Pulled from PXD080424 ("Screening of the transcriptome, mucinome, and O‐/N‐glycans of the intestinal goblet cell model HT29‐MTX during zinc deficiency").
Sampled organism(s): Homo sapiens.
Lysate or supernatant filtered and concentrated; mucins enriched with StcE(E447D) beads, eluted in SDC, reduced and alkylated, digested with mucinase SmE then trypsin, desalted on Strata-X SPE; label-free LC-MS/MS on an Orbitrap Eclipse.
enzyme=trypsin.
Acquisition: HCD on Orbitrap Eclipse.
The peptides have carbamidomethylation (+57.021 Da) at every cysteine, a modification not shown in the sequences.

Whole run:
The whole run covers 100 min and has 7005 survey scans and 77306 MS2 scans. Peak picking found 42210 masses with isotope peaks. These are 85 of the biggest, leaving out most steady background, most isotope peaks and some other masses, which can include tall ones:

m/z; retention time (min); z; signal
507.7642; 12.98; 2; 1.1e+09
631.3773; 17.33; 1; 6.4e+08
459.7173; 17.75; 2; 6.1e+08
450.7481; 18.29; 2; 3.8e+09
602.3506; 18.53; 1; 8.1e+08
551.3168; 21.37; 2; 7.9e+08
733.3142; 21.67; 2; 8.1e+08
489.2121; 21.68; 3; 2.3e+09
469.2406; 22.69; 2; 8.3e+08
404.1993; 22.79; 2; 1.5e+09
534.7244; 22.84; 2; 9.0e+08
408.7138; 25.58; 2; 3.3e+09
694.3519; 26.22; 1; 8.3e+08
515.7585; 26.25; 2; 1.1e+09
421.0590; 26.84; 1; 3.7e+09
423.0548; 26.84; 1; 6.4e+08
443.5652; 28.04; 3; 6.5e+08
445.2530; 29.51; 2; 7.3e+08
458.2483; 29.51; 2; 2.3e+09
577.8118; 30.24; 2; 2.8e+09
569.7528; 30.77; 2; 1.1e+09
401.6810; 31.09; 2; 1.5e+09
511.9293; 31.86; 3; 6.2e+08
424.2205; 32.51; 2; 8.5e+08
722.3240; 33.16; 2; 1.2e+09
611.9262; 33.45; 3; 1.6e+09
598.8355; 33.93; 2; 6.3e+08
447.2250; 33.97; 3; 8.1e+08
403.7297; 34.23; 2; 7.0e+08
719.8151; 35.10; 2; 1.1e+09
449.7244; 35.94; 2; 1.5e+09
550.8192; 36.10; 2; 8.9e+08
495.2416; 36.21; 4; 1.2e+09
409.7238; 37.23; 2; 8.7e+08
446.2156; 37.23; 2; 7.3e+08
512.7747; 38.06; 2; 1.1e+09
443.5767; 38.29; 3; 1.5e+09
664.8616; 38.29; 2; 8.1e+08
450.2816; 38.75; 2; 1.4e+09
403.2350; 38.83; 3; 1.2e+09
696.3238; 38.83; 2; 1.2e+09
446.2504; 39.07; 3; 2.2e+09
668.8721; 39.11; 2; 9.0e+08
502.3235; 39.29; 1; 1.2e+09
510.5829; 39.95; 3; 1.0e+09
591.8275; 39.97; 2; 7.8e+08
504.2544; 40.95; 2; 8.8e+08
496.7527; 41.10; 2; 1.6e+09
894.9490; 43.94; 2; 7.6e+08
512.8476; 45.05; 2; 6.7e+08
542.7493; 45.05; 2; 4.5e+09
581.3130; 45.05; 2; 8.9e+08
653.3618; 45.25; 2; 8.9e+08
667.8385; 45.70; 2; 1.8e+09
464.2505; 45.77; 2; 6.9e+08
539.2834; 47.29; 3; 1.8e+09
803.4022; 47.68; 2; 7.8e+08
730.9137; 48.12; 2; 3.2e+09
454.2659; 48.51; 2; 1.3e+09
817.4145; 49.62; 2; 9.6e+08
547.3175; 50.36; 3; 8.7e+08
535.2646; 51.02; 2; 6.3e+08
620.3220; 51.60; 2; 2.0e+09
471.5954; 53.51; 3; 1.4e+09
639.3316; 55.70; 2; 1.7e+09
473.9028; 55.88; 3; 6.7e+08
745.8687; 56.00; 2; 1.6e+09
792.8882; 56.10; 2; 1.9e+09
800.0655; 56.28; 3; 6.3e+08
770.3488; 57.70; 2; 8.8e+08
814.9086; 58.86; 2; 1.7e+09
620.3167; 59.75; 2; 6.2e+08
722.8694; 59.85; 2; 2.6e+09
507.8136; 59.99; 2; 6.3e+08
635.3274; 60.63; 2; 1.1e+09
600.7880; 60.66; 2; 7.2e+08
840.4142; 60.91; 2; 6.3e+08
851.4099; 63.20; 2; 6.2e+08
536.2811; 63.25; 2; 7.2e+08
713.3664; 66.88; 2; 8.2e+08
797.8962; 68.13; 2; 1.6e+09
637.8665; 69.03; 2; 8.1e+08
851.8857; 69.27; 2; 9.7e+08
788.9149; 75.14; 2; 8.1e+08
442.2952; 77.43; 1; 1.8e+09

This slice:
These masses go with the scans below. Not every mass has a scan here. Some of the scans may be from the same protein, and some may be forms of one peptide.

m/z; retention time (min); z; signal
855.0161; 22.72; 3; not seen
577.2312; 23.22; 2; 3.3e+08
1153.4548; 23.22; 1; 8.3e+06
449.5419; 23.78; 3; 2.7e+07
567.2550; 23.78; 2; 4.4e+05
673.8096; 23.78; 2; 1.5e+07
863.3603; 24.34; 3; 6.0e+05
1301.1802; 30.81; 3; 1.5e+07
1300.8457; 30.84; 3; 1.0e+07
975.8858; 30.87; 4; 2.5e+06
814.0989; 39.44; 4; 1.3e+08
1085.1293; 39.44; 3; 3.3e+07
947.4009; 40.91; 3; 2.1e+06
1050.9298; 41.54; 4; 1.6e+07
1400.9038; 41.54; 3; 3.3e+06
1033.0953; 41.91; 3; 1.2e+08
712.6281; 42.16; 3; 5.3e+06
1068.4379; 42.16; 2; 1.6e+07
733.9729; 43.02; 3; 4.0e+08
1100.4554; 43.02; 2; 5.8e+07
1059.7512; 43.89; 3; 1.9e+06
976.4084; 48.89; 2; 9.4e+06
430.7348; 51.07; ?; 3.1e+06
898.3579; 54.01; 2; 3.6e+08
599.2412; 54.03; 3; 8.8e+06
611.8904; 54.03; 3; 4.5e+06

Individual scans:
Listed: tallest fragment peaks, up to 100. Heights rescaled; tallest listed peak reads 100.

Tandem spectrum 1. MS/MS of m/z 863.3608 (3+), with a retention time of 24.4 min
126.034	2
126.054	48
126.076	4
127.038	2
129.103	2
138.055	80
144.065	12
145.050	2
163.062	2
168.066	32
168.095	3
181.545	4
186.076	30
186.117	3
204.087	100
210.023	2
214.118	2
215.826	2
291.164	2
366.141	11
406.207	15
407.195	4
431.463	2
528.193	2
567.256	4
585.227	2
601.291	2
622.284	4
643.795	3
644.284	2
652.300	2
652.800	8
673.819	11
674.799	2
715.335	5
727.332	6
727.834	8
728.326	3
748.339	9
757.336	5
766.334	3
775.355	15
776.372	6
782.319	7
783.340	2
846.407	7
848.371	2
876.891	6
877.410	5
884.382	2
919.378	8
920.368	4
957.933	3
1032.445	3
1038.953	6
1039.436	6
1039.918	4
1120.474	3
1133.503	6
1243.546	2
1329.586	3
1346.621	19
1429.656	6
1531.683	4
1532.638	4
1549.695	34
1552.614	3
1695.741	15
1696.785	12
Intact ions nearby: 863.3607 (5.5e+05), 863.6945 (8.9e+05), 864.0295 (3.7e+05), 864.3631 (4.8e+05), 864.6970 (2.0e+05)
Shortlist: {"N[Glycan:HexNAc3Hex3Fuc1]VTLHCTDGSSR": "90%"}
Source protein: Mucin-5AC (MUC5AC, P98088)
Annotation: 406.207 [y4] | 622.284 [y6] | 782.319 [y7] | 919.378 [y8] | 1032.445 [y9] | 1133.503 [y10] | 567.256 [y10++] | 214.118 [b2] | 138.055 [ox HexNAc fragment] | 144.065 [ox HexNAc fragment] | 168.066 [ox HexNAc-2H2O] | 186.076 [ox HexNAc-H2O] | 204.087 [ox HexNAc] | 366.141 [ox HexHexNAc] | 528.193 [ox Hex2HexNAc] | 673.819 [Y0++] | 775.355 [Y1++] | 848.371 [Y1+Fuc++] | 876.891 [Y2++] | 957.933 [Y3++] | 1038.953 [Y4++] | 1346.621 [Y0] | 1549.695 [Y1] | 1695.741 [Y1+Fuc]

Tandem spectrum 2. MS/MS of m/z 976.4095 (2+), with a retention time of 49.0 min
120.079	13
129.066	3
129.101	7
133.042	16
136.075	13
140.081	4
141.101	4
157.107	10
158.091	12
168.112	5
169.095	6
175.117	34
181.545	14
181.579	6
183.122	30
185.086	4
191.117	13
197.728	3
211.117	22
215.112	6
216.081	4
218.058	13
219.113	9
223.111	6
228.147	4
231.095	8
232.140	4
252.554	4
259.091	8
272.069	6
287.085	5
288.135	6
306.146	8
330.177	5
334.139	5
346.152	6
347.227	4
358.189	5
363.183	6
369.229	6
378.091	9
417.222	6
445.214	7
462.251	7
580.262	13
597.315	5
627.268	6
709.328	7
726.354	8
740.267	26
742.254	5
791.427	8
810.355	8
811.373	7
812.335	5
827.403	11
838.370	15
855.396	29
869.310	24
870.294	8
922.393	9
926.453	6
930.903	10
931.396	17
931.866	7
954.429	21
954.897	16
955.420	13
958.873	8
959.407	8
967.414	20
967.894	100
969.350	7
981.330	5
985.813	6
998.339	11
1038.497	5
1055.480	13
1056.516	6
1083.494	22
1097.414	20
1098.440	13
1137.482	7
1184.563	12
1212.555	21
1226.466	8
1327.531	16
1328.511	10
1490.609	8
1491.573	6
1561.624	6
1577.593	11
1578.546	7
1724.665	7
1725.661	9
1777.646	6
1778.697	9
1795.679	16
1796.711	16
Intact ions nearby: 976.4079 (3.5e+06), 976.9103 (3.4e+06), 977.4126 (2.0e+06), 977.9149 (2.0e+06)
Shortlist: {"RAFSYTEVEECGCMGR": "99%"}
Source protein: Mucin-5AC (MUC5AC, P98088)
Annotation: 175.117 [y1] | 232.140 [y2] | 363.183 [y3] | 740.267 [y6] | 869.310 [y7] | 998.339 [y8] | 1097.414 [y9] | 1226.466 [y10] | 1327.531 [y11] | 1577.593 [y13] | 1724.665 [y14] | 1795.679 [y15] | 228.147 [b2] | 462.251 [b4] | 726.354 [b6] | 855.396 [b7] | 1083.494 [b9] | 1212.555 [b10] | 157.107 [y1-H2O] | 158.091 [y1-NH3] | 215.112 [y2-NH3] | 346.152 [y3-NH3] | 981.330 [y8-NH3] | 1778.697 [y15-NH3] | 211.117 [b2-NH3] | 358.189 [b3-NH3] | 445.214 [b4-NH3] | 709.328 [b6-NH3] | 838.370 [b7-NH3] | 827.403 [a7] | 1184.563 [a10] | 967.414 [prec-H2O++] | 967.894 [prec-NH3++] | 191.117 [internal AF-CO] | 218.058 [internal CG] | 219.113 [internal AF] | 231.095 [internal TE] | 259.091 [internal EE] | 288.135 [internal AFS-H2O] | 306.146 [internal AFS] | 378.091 [internal CGC] | 120.079 [imm(F)] | 133.042 [imm(C(cam))] | 136.075 [imm(Y)] | 1725.661 [y14 iso1]

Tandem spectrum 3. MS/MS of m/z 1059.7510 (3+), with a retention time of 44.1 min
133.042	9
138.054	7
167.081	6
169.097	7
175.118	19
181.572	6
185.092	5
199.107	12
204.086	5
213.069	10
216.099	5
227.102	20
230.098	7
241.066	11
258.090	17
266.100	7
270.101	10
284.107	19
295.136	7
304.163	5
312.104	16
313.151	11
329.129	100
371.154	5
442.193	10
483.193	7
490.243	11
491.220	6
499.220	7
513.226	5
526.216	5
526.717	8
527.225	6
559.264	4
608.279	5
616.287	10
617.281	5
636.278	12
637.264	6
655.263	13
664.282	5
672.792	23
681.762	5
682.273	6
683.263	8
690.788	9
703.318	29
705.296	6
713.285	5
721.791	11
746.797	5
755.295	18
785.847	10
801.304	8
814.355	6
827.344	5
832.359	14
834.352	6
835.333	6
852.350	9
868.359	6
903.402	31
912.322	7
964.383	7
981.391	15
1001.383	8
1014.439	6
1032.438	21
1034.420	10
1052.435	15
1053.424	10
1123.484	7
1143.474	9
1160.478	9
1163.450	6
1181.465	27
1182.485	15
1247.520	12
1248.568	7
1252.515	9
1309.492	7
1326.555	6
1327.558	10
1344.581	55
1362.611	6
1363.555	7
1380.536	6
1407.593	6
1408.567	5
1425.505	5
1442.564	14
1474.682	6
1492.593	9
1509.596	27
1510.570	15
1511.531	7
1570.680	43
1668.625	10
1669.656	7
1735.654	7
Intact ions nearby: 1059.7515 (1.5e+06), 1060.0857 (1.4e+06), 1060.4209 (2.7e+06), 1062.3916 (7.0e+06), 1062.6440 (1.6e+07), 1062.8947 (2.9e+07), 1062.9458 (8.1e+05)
Shortlist: {"CPAPGDTQHSEEAEPEPSQEAESGS[Phospho]WER": "95%"}
Source protein: Mucin-5AC (MUC5AC, P98088)
Annotation: 175.118 [y1] | 304.163 [y2] | 490.243 [y3] | 801.304 [y6] | 1001.383 [y8] | 1442.564 [y12] | 721.791 [y12++] | 1668.625 [y14] | 258.090 [b2] | 329.129 [b3] | 483.193 [b5] | 827.344 [b8] | 964.383 [b9] | 526.216 [b10++] | 1309.492 [b12] | 655.263 [b12++] | 1380.536 [b13] | 690.788 [b13++] | 1509.596 [b14] | 755.295 [b14++] | 1735.654 [b16] | 868.359 [b16++] | 559.264 [y4-H3PO4] | 616.287 [y5-H3PO4] | 703.318 [y6-H3PO4] | 832.359 [y7-H3PO4] | 912.322 [y7-H2O] | 903.402 [y8-H3PO4] | 1032.438 [y9-H3PO4] | 1160.478 [y10-H3PO4] | 1247.520 [y11-H3PO4] | 1344.581 [y12-H3PO4] | 1425.505 [y12-NH3] | 672.792 [y12-H3PO4++] | 1570.680 [y14-H3PO4] | 785.847 [y14-H3PO4++] | 1327.558 [y24-H3PO4++] | 1034.420 [b10-NH3] | 1163.450 [b11-NH3] | 681.762 [b13-H2O++] | 682.273 [b13-NH3++] | 1492.593 [b14-NH3] | 746.797 [b14-NH3++] | 1252.515 [b24-NH3++] | 133.042 [a1] | 230.098 [a2] | 167.081 [internal PS-H2O] | 169.097 [internal PA] | 185.092 [internal PS] | 199.107 [internal EP-CO] | 216.099 [internal SQ] | 227.102 [internal EP] | 313.151 [internal PSQ] | 371.154 [internal PGDT] | 442.193 [internal EPSQ] | 499.220 [internal PGDTQ] | 636.278 [internal PGDTQH]

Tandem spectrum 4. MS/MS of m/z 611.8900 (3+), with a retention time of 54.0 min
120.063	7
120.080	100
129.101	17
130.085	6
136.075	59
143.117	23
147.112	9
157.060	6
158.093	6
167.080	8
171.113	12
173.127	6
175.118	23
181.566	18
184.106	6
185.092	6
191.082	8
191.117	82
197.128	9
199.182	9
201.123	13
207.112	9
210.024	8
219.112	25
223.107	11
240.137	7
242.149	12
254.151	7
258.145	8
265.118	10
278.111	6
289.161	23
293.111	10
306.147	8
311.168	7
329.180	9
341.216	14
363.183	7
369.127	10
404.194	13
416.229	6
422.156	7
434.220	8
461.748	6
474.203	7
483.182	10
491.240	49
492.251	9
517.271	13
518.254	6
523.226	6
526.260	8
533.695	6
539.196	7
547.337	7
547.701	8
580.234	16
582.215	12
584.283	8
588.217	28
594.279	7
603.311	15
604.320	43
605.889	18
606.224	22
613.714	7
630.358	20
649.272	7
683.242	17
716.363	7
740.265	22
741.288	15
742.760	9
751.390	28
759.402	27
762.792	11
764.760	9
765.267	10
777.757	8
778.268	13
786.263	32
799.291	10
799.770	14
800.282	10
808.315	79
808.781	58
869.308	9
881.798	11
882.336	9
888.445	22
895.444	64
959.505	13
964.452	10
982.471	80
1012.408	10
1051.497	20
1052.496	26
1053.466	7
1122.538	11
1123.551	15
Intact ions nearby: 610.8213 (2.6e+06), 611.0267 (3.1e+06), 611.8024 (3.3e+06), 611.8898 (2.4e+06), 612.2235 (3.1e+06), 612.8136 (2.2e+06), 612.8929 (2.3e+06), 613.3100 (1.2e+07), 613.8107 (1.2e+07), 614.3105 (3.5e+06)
Against scan 2, the neutral mass is about 118.16 Da lighter. The peaks in common include that scan's y1, y3, y6 and y7.
Shortlist: {"AFSYTEVEECGCMGR and a calcium ion in place of two protons (+37.947 Da), position not fixed by the fragments": "75%"}
Source protein: Mucin-5AC (MUC5AC, P98088), if the peptide is right
Annotation: 175.118 [y1] | 363.183 [y3] | 580.234 [y5] | 740.265 [y6] | 869.308 [y7] | 683.242 [y11++] | 764.760 [y12++] | 881.798 [y14++] | 219.112 [b2] | 306.147 [b3] | 158.093 [y1-NH3] | 799.770 [y13-NH3++] | 191.117 [a2] | 605.889 [prec-H2O+++] | 606.224 [prec-NH3+++] | 120.080 [imm(F)] | 136.075 [imm(Y)] | 765.267 [y12++ iso1]

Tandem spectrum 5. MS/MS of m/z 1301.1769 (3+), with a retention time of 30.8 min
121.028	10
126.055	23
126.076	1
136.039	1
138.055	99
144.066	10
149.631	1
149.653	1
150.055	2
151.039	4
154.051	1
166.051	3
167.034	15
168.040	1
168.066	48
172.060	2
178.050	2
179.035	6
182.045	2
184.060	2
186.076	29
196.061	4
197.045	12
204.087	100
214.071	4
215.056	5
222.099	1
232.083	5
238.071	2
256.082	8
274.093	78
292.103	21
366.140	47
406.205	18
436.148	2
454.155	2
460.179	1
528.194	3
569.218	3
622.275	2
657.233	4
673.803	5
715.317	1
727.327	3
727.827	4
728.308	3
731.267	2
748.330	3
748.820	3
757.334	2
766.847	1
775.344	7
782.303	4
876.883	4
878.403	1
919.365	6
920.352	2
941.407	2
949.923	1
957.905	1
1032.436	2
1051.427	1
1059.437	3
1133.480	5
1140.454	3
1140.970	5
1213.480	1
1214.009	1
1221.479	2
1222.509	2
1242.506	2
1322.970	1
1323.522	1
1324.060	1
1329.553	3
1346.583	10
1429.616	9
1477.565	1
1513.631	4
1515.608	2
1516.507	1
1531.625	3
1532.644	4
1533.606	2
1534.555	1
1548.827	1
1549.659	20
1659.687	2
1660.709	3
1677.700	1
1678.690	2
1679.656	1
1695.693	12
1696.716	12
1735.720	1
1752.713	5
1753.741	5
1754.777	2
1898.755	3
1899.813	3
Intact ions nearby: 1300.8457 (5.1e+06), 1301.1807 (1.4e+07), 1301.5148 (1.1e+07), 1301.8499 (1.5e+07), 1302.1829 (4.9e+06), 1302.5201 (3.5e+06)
Shortlist: {"NVTLHCTDGSSR, glycosylated (about 2555 Da of glycan, composition uncertain)": "90%"}
Source protein: Mucin-5AC (MUC5AC, P98088)
Annotation: 406.205 [y4] | 622.275 [y6] | 782.303 [y7] | 919.365 [y8] | 460.179 [y8++] | 1032.436 [y9] | 1133.480 [y10] | 941.407 [b8] | 138.055 [ox HexNAc fragment] | 144.066 [ox HexNAc fragment] | 168.066 [ox HexNAc-2H2O] | 186.076 [ox HexNAc-H2O] | 204.087 [ox HexNAc] | 274.093 [ox NeuAc-H2O] | 292.103 [ox NeuAc] | 366.140 [ox HexHexNAc] | 528.194 [ox Hex2HexNAc] | 657.233 [ox HexHexNAcNeuAc] | 673.803 [Y0++] | 775.344 [Y1++] | 876.883 [Y2++] | 949.923 [Y2+Fuc++] | 957.905 [Y3++]

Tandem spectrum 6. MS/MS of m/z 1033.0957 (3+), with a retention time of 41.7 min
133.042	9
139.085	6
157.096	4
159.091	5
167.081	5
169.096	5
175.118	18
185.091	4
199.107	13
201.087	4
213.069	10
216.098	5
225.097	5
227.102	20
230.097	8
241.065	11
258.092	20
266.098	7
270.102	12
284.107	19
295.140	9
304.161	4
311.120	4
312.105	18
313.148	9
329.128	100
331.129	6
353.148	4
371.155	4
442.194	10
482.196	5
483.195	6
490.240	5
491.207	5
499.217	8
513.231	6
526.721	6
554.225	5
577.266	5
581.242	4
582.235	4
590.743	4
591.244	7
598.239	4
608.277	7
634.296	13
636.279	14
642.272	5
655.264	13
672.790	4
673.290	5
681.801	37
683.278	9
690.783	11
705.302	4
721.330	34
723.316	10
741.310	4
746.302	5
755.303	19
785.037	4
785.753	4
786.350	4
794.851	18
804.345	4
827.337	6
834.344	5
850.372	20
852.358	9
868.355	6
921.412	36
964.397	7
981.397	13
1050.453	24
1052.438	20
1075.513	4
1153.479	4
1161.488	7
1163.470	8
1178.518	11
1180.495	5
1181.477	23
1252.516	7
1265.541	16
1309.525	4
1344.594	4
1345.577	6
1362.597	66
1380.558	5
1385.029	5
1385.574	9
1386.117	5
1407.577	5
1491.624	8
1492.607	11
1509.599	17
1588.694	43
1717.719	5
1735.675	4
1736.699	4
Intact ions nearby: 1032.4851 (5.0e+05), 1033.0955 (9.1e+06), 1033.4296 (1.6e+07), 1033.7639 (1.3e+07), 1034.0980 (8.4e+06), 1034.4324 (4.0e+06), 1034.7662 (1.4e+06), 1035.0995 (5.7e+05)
Against scan 3, this peptide measures about 79.97 Da lighter. The peaks in common include that scan's b13++, b14, b14++, b16, b16++, y1, y2 and y3. Moved by the same mass, divided by the ion's charge: that scan's y6 to 721.330, y8 to 921.412, y12 to 1362.597, y12++ to 681.801, y14 to 1588.694.
Shortlist: {"CPAPGDTQHSEEAEPEPSQEAESGSWER": "99%"}
Source protein: Mucin-5AC (MUC5AC, P98088)
Annotation: 175.118 [y1] | 304.161 [y2] | 490.240 [y3] | 577.266 [y4] | 634.296 [y5] | 721.330 [y6] | 850.372 [y7] | 921.412 [y8] | 1050.453 [y9] | 1178.518 [y10] | 1265.541 [y11] | 1362.597 [y12] | 681.801 [y12++] | 1491.624 [y13] | 1588.694 [y14] | 794.851 [y14++] | 1717.719 [y15] | 258.092 [b2] | 329.128 [b3] | 483.195 [b5] | 598.239 [b6] | 827.337 [b8] | 964.397 [b9] | 590.743 [b11++] | 1309.525 [b12] | 655.264 [b12++] | 1380.558 [b13] | 690.783 [b13++] | 1509.599 [b14] | 755.303 [b14++] | 1735.675 [b16] | 868.355 [b16++] | 1161.488 [y10-NH3] | 581.242 [y10-NH3++] | 1344.594 [y12-H2O] | 1345.577 [y12-NH3] | 672.790 [y12-H2O++] | 673.290 [y12-NH3++] | 311.120 [b3-H2O] | 582.235 [b11-NH3++] | 746.302 [b14-H2O++] | 1252.516 [b24-NH3++] | 133.042 [a1] | 230.097 [a2] | 157.096 [internal PS-CO] | 167.081 [internal PS-H2O] | 169.096 [internal PA] | 185.091 [internal PS] | 199.107 [internal EP-CO] | 201.087 [internal EA] | 216.098 [internal SQ] | 225.097 [internal HS] | 227.102 [internal EP] | 371.155 [internal PGDT] | 442.194 [internal EPSQ] | 499.217 [internal PGDTQ] | 513.231 [internal PSQEA] | 636.279 [internal PGDTQH] | 642.272 [internal PSQEAE] | 159.091 [imm(W)]

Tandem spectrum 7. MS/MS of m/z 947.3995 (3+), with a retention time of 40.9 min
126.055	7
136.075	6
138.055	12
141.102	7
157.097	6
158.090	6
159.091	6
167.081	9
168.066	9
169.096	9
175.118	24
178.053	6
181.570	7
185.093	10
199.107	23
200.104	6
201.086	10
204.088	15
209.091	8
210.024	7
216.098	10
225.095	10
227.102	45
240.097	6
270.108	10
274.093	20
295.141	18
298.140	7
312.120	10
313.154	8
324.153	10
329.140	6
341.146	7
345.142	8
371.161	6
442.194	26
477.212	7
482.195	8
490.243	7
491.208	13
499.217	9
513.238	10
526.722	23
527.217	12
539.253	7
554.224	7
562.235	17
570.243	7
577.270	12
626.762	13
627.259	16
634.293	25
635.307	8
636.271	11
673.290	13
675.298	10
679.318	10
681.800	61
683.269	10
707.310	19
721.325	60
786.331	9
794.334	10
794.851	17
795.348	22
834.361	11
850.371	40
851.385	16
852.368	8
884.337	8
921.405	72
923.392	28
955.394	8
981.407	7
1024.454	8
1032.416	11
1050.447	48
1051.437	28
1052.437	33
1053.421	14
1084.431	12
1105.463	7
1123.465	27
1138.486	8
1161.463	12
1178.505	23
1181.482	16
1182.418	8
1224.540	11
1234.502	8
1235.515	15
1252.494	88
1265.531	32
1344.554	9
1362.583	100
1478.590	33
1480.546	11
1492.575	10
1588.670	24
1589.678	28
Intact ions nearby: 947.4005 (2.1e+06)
Relative to scan 6, this peptide measures about 257.09 Da lighter. Shared peaks include that scan's y8, y9, y10, y11, y12, y12++, y14 and y14++. Moved by the same mass, divided by the ion's charge: scan 6's b6 to 341.146 (b4 here), b8 to 570.243 (b6 here), b9 to 707.310 (b7 here), b12 to 1052.437 (b10 here), b12++ to 526.722 (b10++ here).
Shortlist: {"APGDTQHSEEAEPEPSQEAESGSWER": "99%"}
Source protein: Mucin-5AC (MUC5AC, P98088)
Annotation: 175.118 [y1] | 490.243 [y3] | 577.270 [y4] | 634.293 [y5] | 721.325 [y6] | 850.371 [y7] | 921.405 [y8] | 1050.447 [y9] | 1178.505 [y10] | 1265.531 [y11] | 1362.583 [y12] | 681.800 [y12++] | 1588.670 [y14] | 794.851 [y14++] | 169.096 [b2] | 341.146 [b4] | 442.194 [b5] | 570.243 [b6] | 707.310 [b7] | 794.334 [b8] | 923.392 [b9] | 1052.437 [b10] | 526.722 [b10++] | 1123.465 [b11] | 562.235 [b11++] | 1252.494 [b12] | 626.762 [b12++] | 1478.590 [b14] | 158.090 [y1-NH3] | 1161.463 [y10-NH3] | 673.290 [y12-NH3++] | 786.331 [y14-NH3++] | 1105.463 [b11-H2O] | 1234.502 [b12-H2O] | 1051.437 [b20-H2O++] | 141.102 [a2] | 679.318 [a7] | 157.097 [internal PS-CO] | 167.081 [internal PS-H2O] | 185.093 [internal PS] | 199.107 [internal EP-CO] | 201.086 [internal EA] | 209.091 [internal EP-H2O] | 216.098 [internal SQ] | 227.102 [internal EP] | 270.108 [internal PGD] | 298.140 [internal AEP] | 324.153 [internal PEP] | 345.142 [internal DTQ] | 482.195 [internal DTQH] | 499.217 [internal PGDTQ] | 636.271 [internal PGDTQH] | 159.091 [imm(W)] | 627.259 [b12++ iso1] | 795.348 [y14++ iso1] | 1589.678 [y14 iso1]

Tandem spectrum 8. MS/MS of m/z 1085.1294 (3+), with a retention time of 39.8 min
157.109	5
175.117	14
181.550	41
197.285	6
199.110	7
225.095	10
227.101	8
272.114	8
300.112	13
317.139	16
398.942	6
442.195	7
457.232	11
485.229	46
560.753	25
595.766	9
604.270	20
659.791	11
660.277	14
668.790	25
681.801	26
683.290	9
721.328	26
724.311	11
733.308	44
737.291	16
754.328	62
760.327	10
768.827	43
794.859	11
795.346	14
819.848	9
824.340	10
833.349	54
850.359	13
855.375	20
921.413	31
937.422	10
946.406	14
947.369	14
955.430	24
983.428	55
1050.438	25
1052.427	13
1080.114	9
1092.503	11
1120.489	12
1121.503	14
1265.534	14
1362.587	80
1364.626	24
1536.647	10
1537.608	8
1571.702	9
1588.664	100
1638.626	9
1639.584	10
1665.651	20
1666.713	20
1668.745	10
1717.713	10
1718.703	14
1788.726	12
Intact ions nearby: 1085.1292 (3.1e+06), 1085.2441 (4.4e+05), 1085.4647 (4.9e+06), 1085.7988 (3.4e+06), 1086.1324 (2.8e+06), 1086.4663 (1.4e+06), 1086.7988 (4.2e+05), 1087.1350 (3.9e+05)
Compared with scan 6, this peptide measures about 156.10 Da heavier. Recurring here: scan 6's y8, y9, y11, y12, y12++, y14, y14++ and y15. Moved by the same mass, divided by the ion's charge: scan 6's b3 to 485.229 (b4 here), b6 to 754.328 (b7 here), b8 to 983.428 (b9 here), b9 to 1120.489 (b10 here), b11++ to 668.790 (b12++ here).
Shortlist: {"RCPAPGDTQHSEEAEPEPSQEAESGSWER": "99%"}
Source protein: Mucin-5AC (MUC5AC, P98088)
Annotation: 175.117 [y1] | 721.328 [y6] | 850.359 [y7] | 921.413 [y8] | 1050.438 [y9] | 1265.534 [y11] | 1362.587 [y12] | 681.801 [y12++] | 1588.664 [y14] | 794.859 [y14++] | 1717.713 [y15] | 317.139 [b2] | 485.229 [b4] | 754.328 [b7] | 855.375 [b8] | 983.428 [b9] | 1120.489 [b10] | 560.753 [b10++] | 604.270 [b11++] | 668.790 [b12++] | 733.308 [b13++] | 1536.647 [b14] | 768.827 [b14++] | 833.349 [b15++] | 946.406 [b17++] | 157.109 [y1-H2O] | 300.112 [b2-NH3] | 737.291 [b7-NH3] | 659.791 [b12-H2O++] | 660.277 [b12-NH3++] | 724.311 [b13-H2O++] | 760.327 [b14-NH3++] | 824.340 [b15-H2O++] | 457.232 [a4] | 1092.503 [a10] | 227.101 [internal EP] | 442.195 [internal EPSQ] | 1718.703 [y15 iso1]

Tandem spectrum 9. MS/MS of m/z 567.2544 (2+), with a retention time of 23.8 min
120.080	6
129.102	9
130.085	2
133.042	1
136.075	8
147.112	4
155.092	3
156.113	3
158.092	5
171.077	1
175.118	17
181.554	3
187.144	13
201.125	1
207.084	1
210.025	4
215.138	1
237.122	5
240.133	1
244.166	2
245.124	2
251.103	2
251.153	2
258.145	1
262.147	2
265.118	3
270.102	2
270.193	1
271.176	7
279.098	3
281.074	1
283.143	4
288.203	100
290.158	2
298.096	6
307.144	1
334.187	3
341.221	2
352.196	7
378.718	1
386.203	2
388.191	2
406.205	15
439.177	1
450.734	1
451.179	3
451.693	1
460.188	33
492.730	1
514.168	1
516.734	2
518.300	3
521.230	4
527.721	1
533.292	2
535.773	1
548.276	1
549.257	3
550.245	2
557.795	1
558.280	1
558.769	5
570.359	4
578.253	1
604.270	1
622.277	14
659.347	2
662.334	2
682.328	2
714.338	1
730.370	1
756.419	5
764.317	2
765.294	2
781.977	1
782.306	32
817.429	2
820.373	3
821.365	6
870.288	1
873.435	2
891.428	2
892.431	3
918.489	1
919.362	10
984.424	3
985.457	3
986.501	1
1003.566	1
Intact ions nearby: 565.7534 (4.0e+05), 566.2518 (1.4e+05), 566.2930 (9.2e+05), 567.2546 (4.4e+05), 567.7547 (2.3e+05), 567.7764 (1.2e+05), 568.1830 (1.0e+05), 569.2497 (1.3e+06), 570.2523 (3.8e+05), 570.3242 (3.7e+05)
Shortlist: {"TLHCTDGSSR": "99%"}
Source protein: Mucin-5AC (MUC5AC, P98088)
Annotation: 175.118 [y1] | 262.147 [y2] | 406.205 [y4] | 521.230 [y5] | 622.277 [y6] | 782.306 [y7] | 919.362 [y8] | 460.188 [y8++] | 516.734 [y9++] | 215.138 [b2] | 352.196 [b3] | 307.144 [b5++] | 158.092 [y1-NH3] | 245.124 [y2-NH3] | 388.191 [y4-H2O] | 604.270 [y6-H2O] | 451.179 [y8-H2O++] | 334.187 [b3-H2O] | 187.144 [a2] | 514.168 [internal HCTD] | 133.042 [imm(C(cam))]

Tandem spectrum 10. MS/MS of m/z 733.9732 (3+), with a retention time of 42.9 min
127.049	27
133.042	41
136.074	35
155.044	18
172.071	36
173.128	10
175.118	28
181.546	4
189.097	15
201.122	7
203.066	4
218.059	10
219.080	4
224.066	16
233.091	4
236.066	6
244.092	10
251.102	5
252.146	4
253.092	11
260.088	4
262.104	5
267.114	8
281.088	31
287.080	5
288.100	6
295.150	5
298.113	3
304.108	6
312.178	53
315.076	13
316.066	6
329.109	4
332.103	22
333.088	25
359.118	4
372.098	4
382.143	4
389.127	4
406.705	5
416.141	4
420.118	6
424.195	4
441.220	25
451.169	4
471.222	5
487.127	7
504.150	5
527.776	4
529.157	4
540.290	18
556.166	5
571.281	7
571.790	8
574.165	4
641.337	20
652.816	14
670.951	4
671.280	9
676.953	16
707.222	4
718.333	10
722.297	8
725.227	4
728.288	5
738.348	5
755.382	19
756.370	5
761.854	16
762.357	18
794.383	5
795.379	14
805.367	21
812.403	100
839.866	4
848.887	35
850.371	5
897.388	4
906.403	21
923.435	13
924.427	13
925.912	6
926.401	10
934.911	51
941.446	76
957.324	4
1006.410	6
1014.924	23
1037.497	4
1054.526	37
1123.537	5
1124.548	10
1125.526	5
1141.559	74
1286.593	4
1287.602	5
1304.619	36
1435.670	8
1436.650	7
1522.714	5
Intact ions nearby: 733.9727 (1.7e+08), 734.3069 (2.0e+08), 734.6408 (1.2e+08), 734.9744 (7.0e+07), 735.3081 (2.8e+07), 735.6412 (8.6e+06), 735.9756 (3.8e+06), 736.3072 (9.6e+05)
Shortlist: {"GNCGDSSSMYSLEGNTVEHR": "99%"}
Source protein: Mucin-5AC (MUC5AC, P98088)
Annotation: 175.118 [y1] | 312.178 [y2] | 441.220 [y3] | 540.290 [y4] | 641.337 [y5] | 755.382 [y6] | 812.403 [y7] | 406.705 [y7++] | 941.446 [y8] | 471.222 [y8++] | 1054.526 [y9] | 527.776 [y9++] | 1141.559 [y10] | 571.281 [y10++] | 1304.619 [y11] | 652.816 [y11++] | 1435.670 [y12] | 718.333 [y12++] | 1522.714 [y13] | 761.854 [y13++] | 805.367 [y14++] | 848.887 [y15++] | 906.403 [y16++] | 934.911 [y17++] | 1014.924 [y18++] | 676.953 [y18+++] | 172.071 [b2] | 332.103 [b3] | 389.127 [b4] | 504.150 [b5] | 295.150 [y2-NH3] | 424.195 [y3-NH3] | 738.348 [y6-NH3] | 794.383 [y7-H2O] | 795.379 [y7-NH3] | 923.435 [y8-H2O] | 924.427 [y8-NH3] | 1037.497 [y9-NH3] | 1123.537 [y10-H2O] | 1124.548 [y10-NH3] | 1287.602 [y11-NH3] | 839.866 [y15-H2O++] | 897.388 [y16-H2O++] | 925.912 [y17-H2O++] | 926.401 [y17-NH3++] | 1006.410 [y18-NH3++] | 155.044 [b2-NH3] | 315.076 [b3-NH3] | 372.098 [b4-NH3] | 487.127 [b5-NH3] | 574.165 [b6-NH3] | 304.108 [a3] | 728.288 [prec-NH3+++] | 173.128 [internal SL-CO] | 201.122 [internal SL] | 203.066 [internal DS] | 218.059 [internal CG] | 219.080 [internal SM] | 233.091 [internal YS-H2O] | 244.092 [internal SSS-H2O] | 251.102 [internal YS] | 260.088 [internal GDS] | 262.104 [internal SSS] | 333.088 [internal CGD] | 382.143 [internal SMY] | 420.118 [internal CGDS] | 133.042 [imm(C(cam))] | 136.074 [imm(Y)] | 762.357 [y13++ iso1]

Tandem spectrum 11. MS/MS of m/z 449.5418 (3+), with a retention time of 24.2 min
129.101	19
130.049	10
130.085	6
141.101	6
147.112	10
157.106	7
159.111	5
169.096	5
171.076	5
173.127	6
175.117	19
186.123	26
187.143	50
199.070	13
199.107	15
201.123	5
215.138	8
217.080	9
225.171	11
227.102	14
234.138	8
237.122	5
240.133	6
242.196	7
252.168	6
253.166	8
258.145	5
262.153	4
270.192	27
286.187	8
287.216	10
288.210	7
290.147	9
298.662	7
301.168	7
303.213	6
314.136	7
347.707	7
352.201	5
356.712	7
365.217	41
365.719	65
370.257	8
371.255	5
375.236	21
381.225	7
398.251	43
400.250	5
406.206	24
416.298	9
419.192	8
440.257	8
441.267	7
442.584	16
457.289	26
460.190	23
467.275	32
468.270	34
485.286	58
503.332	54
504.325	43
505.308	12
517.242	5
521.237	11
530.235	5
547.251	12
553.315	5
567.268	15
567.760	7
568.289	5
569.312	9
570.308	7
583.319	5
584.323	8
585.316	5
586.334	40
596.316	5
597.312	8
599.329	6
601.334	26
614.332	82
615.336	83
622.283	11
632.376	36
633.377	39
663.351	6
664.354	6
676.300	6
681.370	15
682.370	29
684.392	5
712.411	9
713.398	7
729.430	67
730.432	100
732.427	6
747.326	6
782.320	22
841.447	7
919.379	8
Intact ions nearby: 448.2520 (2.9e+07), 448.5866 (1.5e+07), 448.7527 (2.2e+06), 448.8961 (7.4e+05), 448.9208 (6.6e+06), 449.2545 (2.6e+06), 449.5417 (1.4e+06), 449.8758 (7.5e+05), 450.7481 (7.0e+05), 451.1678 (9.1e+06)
Compared with scan 9, the neutral mass is about 213.11 Da heavier. The two peak together, so the shorter may have broken off the longer in the ion source. The peaks in common include that scan's y1, y2, y4, y5, y6, y7, y8 and y8++.
Shortlist: {"NVTLHCTDGSSR": "90%"}
Source protein: Mucin-5AC (MUC5AC, P98088)
Annotation: 175.117 [y1] | 262.153 [y2] | 406.206 [y4] | 521.237 [y5] | 622.283 [y6] | 782.320 [y7] | 919.379 [y8] | 460.190 [y8++] | 567.268 [y10++] | 186.123 [a2]

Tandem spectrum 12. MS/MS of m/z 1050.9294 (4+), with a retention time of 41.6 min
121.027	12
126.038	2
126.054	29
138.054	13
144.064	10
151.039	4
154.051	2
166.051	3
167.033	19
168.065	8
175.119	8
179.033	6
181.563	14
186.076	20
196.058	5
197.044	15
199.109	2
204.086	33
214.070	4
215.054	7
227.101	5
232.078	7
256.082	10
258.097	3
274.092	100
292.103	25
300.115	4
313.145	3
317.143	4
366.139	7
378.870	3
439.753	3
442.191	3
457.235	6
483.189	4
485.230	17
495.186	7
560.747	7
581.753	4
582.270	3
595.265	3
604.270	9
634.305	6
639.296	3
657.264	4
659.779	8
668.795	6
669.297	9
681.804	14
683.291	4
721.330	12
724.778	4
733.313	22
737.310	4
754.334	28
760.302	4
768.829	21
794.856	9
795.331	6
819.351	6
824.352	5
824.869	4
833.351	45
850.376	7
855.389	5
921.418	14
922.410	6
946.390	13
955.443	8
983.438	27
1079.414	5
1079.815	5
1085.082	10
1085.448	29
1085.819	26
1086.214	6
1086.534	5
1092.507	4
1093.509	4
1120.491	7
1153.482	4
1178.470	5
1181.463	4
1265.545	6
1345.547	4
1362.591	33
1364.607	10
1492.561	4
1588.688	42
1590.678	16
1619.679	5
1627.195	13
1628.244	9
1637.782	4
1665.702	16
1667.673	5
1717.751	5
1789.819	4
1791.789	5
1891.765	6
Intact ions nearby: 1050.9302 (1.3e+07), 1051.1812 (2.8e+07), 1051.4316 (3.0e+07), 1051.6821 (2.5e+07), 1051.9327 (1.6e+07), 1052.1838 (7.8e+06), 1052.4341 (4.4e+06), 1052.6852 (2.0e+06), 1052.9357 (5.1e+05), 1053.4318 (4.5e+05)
Shortlist: {"RCPAPGDTQHSEEAEPEPSQEAESGSWER + O-linked sugar of composition HexNAc1Hex1NeuAc2 (+947.323 Da) (site open)": "90%"}
Source protein: Mucin-5AC (MUC5AC, P98088)
Annotation: 175.119 [y1] | 634.305 [y5] | 721.330 [y6] | 850.376 [y7] | 921.418 [y8] | 1265.545 [y11] | 1362.591 [y12] | 681.804 [y12++] | 1588.688 [y14] | 794.856 [y14++] | 1717.751 [y15] | 317.143 [b2] | 485.230 [b4] | 582.270 [b5] | 639.296 [b6] | 754.334 [b7] | 855.389 [b8] | 983.438 [b9] | 1120.491 [b10] | 560.747 [b10++] | 604.270 [b11++] | 668.795 [b12++] | 733.313 [b13++] | 768.829 [b14++] | 1665.702 [b15] | 833.351 [b15++] | 1891.765 [b17] | 946.390 [b17++] | 1345.547 [y12-NH3] | 300.115 [b2-NH3] | 737.310 [b7-NH3] | 595.265 [b11-H2O++] | 659.779 [b12-H2O++] | 760.302 [b14-NH3++] | 824.352 [b15-H2O++] | 457.235 [a4] | 955.443 [a9] | 1092.507 [a10] | 138.054 [ox HexNAc fragment] | 144.064 [ox HexNAc fragment] | 168.065 [ox HexNAc-2H2O] | 186.076 [ox HexNAc-H2O] | 204.086 [ox HexNAc] | 274.092 [ox NeuAc-H2O] | 292.103 [ox NeuAc] | 366.139 [ox HexHexNAc] | 1627.195 [Y0++] | 483.189 [internal HSEE] | 669.297 [b12++ iso1] | 1093.509 [a10 iso1]

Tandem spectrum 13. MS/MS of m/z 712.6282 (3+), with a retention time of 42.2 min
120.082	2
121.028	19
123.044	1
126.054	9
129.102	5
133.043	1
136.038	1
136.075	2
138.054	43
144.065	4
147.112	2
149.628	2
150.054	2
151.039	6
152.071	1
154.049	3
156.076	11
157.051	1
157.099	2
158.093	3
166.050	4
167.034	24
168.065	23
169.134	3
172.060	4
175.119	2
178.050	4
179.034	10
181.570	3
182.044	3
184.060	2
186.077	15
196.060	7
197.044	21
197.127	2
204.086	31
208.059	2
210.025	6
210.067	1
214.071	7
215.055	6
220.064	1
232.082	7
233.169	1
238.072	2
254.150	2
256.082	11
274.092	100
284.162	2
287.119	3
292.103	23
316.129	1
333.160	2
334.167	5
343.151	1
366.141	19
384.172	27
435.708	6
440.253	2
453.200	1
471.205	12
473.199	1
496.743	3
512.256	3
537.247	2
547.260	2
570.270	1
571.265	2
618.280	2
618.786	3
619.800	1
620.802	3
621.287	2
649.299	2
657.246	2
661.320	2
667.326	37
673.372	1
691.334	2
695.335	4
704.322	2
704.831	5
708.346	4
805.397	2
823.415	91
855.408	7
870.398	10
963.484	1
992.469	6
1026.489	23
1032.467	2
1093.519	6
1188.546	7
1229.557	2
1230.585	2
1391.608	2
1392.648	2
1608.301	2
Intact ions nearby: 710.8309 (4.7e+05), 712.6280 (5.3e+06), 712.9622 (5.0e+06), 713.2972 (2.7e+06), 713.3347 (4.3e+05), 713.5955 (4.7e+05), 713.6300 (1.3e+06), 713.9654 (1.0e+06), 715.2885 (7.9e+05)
Shortlist: {"GVPVS[Glycan:O-HexNAc2Hex2NeuAc2]PMH": "90%"}
Source protein: Mucin-5AC (MUC5AC, P98088)
Annotation: 156.076 [y1] | 287.119 [y2] | 384.172 [y3] | 471.205 [y4] | 570.270 [y5] | 667.326 [y6] | 334.167 [y6++] | 157.099 [b2] | 254.150 [b3] | 440.253 [b5] | 129.102 [a2] | 138.054 [ox HexNAc fragment] | 144.065 [ox HexNAc fragment] | 168.065 [ox HexNAc-2H2O] | 186.077 [ox HexNAc-H2O] | 204.086 [ox HexNAc] | 274.092 [ox NeuAc-H2O] | 292.103 [ox NeuAc] | 366.141 [ox HexHexNAc] | 823.415 [Y0] | 1026.489 [Y1] | 284.162 [internal PVS] | 512.256 [internal PVSPM]

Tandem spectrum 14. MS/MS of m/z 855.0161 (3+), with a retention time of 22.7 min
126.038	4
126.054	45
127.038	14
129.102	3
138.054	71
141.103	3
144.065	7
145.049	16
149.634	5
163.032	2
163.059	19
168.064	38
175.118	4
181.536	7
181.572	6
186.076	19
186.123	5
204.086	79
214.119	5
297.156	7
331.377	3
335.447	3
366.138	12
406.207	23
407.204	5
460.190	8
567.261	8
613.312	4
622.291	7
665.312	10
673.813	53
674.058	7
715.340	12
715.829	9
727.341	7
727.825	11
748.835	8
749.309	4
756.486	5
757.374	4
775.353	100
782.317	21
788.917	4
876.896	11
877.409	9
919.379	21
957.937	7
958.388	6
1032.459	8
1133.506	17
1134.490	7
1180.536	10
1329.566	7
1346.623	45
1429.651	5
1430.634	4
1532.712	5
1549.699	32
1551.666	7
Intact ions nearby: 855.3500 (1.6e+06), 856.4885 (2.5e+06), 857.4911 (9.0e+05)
Shortlist: {"N[Glycan:HexNAc2Hex5]VTLHCTDGSSR": "90%"}
Source protein: Mucin-5AC (MUC5AC, P98088)
Annotation: 175.118 [y1] | 406.207 [y4] | 622.291 [y6] | 782.317 [y7] | 919.379 [y8] | 460.190 [y8++] | 1032.459 [y9] | 1133.506 [y10] | 567.261 [y10++] | 214.119 [b2] | 297.156 [b3-H2O] | 186.123 [a2] | 138.054 [ox HexNAc fragment] | 144.065 [ox HexNAc fragment] | 168.064 [ox HexNAc-2H2O] | 186.076 [ox HexNAc-H2O] | 204.086 [ox HexNAc] | 366.138 [ox HexHexNAc] | 673.813 [Y0++] | 775.353 [Y1++] | 876.896 [Y2++] | 1346.623 [Y0] | 1549.699 [Y1]

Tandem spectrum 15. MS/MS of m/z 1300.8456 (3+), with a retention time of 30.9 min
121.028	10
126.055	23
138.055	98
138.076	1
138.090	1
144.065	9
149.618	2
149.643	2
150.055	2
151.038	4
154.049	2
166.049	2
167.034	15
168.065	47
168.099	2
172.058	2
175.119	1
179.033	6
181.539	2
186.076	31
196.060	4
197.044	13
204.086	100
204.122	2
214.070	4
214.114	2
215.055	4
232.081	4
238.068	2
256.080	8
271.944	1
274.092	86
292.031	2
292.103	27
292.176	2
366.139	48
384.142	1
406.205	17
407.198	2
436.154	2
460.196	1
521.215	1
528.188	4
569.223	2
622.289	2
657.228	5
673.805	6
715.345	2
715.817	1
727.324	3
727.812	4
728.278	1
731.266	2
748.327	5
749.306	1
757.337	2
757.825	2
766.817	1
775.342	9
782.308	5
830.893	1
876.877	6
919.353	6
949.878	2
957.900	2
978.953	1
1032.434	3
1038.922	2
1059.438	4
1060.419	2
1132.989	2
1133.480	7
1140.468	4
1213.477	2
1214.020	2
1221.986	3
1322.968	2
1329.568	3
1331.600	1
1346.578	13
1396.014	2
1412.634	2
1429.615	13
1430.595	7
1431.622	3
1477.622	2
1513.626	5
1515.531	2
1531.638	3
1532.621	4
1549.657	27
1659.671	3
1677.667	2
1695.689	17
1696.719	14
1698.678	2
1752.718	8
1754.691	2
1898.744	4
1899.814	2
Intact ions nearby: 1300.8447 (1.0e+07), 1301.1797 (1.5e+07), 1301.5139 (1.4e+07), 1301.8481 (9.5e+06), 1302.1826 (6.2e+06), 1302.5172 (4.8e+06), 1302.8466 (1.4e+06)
Shortlist: {"NVTLHCTDGSSR carrying about 2554 Da of N-glycan of unsettled composition": "90%"}
Source protein: Mucin-5AC (MUC5AC, P98088)
Annotation: 175.119 [y1] | 406.205 [y4] | 622.289 [y6] | 782.308 [y7] | 919.353 [y8] | 460.196 [y8++] | 1032.434 [y9] | 1133.480 [y10] | 214.114 [b2] | 138.055 [ox HexNAc fragment] | 144.065 [ox HexNAc fragment] | 168.065 [ox HexNAc-2H2O] | 186.076 [ox HexNAc-H2O] | 204.086 [ox HexNAc] | 274.092 [ox NeuAc-H2O] | 292.103 [ox NeuAc] | 366.139 [ox HexHexNAc] | 528.188 [ox Hex2HexNAc] | 657.228 [ox HexHexNAcNeuAc] | 673.805 [Y0++] | 775.342 [Y1++] | 876.877 [Y2++] | 957.900 [Y3++] | 1038.922 [Y4++]

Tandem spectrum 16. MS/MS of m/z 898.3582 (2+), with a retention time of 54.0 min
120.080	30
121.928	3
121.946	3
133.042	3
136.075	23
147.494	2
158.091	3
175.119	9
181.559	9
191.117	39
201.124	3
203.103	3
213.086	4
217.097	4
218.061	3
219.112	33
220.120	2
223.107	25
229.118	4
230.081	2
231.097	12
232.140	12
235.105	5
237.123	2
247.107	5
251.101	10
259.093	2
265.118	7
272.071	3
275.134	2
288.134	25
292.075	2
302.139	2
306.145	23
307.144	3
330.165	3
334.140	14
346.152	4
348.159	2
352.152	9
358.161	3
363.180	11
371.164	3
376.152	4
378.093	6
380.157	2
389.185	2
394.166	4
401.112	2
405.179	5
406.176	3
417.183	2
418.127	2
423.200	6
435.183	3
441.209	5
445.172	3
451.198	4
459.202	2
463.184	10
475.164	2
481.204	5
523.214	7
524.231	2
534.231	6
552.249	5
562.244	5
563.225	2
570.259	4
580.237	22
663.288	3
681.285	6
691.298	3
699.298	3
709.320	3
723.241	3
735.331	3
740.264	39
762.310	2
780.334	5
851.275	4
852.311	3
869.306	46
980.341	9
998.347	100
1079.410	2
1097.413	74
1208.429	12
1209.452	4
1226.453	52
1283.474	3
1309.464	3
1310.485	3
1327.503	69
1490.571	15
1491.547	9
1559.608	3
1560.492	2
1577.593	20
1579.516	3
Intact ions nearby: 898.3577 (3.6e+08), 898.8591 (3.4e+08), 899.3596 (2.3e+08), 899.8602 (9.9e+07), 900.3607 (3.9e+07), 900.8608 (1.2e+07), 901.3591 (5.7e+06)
Relative to scan 2, the neutral mass is about 156.10 Da lighter. Recurring here: scan 2's y3, y6, y7, y8, y9, y10, y11 and y13. Shifted by that mass: that scan's b4 to 306.145 (b3 here), b6 to 570.259 (b5 here), b7 to 699.298 (b6 here).
Shortlist: {"AFSYTEVEECGCMGR": "99%"}
Source protein: Mucin-5AC (MUC5AC, P98088)
Annotation: 175.119 [y1] | 232.140 [y2] | 363.180 [y3] | 523.214 [y4] | 580.237 [y5] | 740.264 [y6] | 869.306 [y7] | 998.347 [y8] | 1097.413 [y9] | 1226.453 [y10] | 1327.503 [y11] | 1490.571 [y12] | 1577.593 [y13] | 219.112 [b2] | 306.145 [b3] | 570.259 [b5] | 699.298 [b6] | 158.091 [y1-NH3] | 346.152 [y3-NH3] | 723.241 [y6-NH3] | 980.341 [y8-H2O] | 1079.410 [y9-H2O] | 1310.485 [y11-NH3] | 288.134 [b3-H2O] | 451.198 [b4-H2O] | 552.249 [b5-H2O] | 681.285 [b6-H2O] | 191.117 [a2] | 201.124 [internal EV-CO] | 203.103 [internal TE-CO] | 213.086 [internal TE-H2O] | 217.097 [internal FS-H2O] | 218.061 [internal CG] | 223.107 [internal SY-CO] | 229.118 [internal EV] | 231.097 [internal TE] | 235.105 [internal FS] | 237.123 [internal YT-CO] | 247.107 [internal YT-H2O] | 251.101 [internal SY] | 259.093 [internal EE] | 265.118 [internal YT] | 330.165 [internal TEV] | 334.140 [internal SYT-H2O] | 352.152 [internal SYT] | 358.161 [internal EVE] | 120.080 [imm(F)] | 133.042 [imm(C(cam))] | 136.075 [imm(Y)]

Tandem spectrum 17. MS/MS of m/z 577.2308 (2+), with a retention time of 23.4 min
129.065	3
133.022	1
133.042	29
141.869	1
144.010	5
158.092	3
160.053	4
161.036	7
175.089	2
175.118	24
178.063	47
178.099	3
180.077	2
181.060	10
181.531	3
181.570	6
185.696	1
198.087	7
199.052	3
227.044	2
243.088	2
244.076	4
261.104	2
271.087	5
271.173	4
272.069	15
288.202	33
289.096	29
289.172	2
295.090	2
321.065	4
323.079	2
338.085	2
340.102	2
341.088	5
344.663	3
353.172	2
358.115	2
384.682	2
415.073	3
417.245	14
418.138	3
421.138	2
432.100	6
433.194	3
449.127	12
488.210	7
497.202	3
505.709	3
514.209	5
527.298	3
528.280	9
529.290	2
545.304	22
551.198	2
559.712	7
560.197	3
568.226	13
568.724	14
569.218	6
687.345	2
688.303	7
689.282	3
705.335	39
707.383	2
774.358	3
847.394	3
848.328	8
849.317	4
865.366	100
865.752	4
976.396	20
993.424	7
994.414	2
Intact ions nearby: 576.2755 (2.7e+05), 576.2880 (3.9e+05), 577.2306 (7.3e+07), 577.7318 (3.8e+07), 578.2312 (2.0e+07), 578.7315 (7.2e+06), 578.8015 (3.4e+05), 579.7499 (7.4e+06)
Shortlist: {"CQCCQELR": "99%"}
Source protein: Mucin-5AC (MUC5AC, P98088)
Annotation: 175.118 [y1] | 288.202 [y2] | 417.245 [y3] | 545.304 [y4] | 705.335 [y5] | 353.172 [y5++] | 865.366 [y6] | 993.424 [y7] | 289.096 [b2] | 449.127 [b3] | 158.092 [y1-NH3] | 271.173 [y2-NH3] | 527.298 [y4-H2O] | 528.280 [y4-NH3] | 688.303 [y5-NH3] | 976.396 [y7-NH3] | 488.210 [y7-H2O++] | 271.087 [b2-H2O] | 272.069 [b2-NH3] | 432.100 [b3-NH3] | 133.042 [a1] | 261.104 [a2] | 568.226 [prec-H2O++] | 418.138 [internal CQE] | 568.724 [prec-H2O++ iso1]

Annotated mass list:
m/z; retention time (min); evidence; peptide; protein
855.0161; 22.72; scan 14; N[Glycan:HexNAc2Hex5]VTLHCTDGSSR; MUC5AC
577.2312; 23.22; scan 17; CQCCQELR; MUC5AC
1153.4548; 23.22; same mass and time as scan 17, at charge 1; CQCCQELR; MUC5AC
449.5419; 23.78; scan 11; NVTLHCTDGSSR; MUC5AC
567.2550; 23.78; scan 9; TLHCTDGSSR; MUC5AC
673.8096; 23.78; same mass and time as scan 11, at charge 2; NVTLHCTDGSSR; MUC5AC
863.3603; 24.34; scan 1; N[Glycan:HexNAc3Hex3Fuc1]VTLHCTDGSSR; MUC5AC
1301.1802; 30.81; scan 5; NVTLHCTDGSSR carrying about 2555 Da of N-glycan of unsettled composition; MUC5AC
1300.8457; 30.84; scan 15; NVTLHCTDGSSR plus an N-glycan near 2554 Da; its composition is open; MUC5AC
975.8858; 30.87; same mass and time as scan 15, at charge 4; NVTLHCTDGSSR, glycosylated (about 2554 Da of glycan, composition uncertain); MUC5AC
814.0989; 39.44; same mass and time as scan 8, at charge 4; RCPAPGDTQHSEEAEPEPSQEAESGSWER; MUC5AC
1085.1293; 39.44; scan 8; RCPAPGDTQHSEEAEPEPSQEAESGSWER; MUC5AC
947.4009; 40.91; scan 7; APGDTQHSEEAEPEPSQEAESGSWER; MUC5AC
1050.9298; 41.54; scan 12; RCPAPGDTQHSEEAEPEPSQEAESGSWER + O-linked sugar of composition HexNAc1Hex1NeuAc2 (+947.323 Da) (site open); MUC5AC
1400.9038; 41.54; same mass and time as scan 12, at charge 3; RCPAPGDTQHSEEAEPEPSQEAESGSWER plus O-linked sugar of composition HexNAc1Hex1NeuAc2 (+947.323 Da), site not determined; MUC5AC
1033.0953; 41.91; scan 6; CPAPGDTQHSEEAEPEPSQEAESGSWER; MUC5AC
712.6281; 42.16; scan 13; GVPVS[Glycan:O-HexNAc2Hex2NeuAc2]PMH; MUC5AC
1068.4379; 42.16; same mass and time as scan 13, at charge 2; GVPVS[Glycan:O-HexNAc2Hex2NeuAc2]PMH; MUC5AC
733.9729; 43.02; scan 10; GNCGDSSSMYSLEGNTVEHR; MUC5AC
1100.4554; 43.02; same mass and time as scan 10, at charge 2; GNCGDSSSMYSLEGNTVEHR; MUC5AC
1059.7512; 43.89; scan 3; CPAPGDTQHSEEAEPEPSQEAESGS[Phospho]WER; MUC5AC
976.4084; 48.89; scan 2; RAFSYTEVEECGCMGR; MUC5AC
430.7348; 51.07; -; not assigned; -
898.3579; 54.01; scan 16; AFSYTEVEECGCMGR; MUC5AC
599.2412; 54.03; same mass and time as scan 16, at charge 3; AFSYTEVEECGCMGR; MUC5AC
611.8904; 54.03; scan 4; AFSYTEVEECGCMGR with a calcium ion in place of two protons (+37.947 Da); the site is not settled (uncertain); MUC5AC, if the peptide is right

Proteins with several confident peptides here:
- Scans 1, 2, 3, 5, 6, 7, 8, 9, 10, 11, 12, 13, 14, 15, 16 and 17: 10 peptides of Mucin-5AC (MUC5AC, P98088). These scans cover residues 5559-5586 and 5591-5654 of its 5654 residues. Scan 4 may belong here too.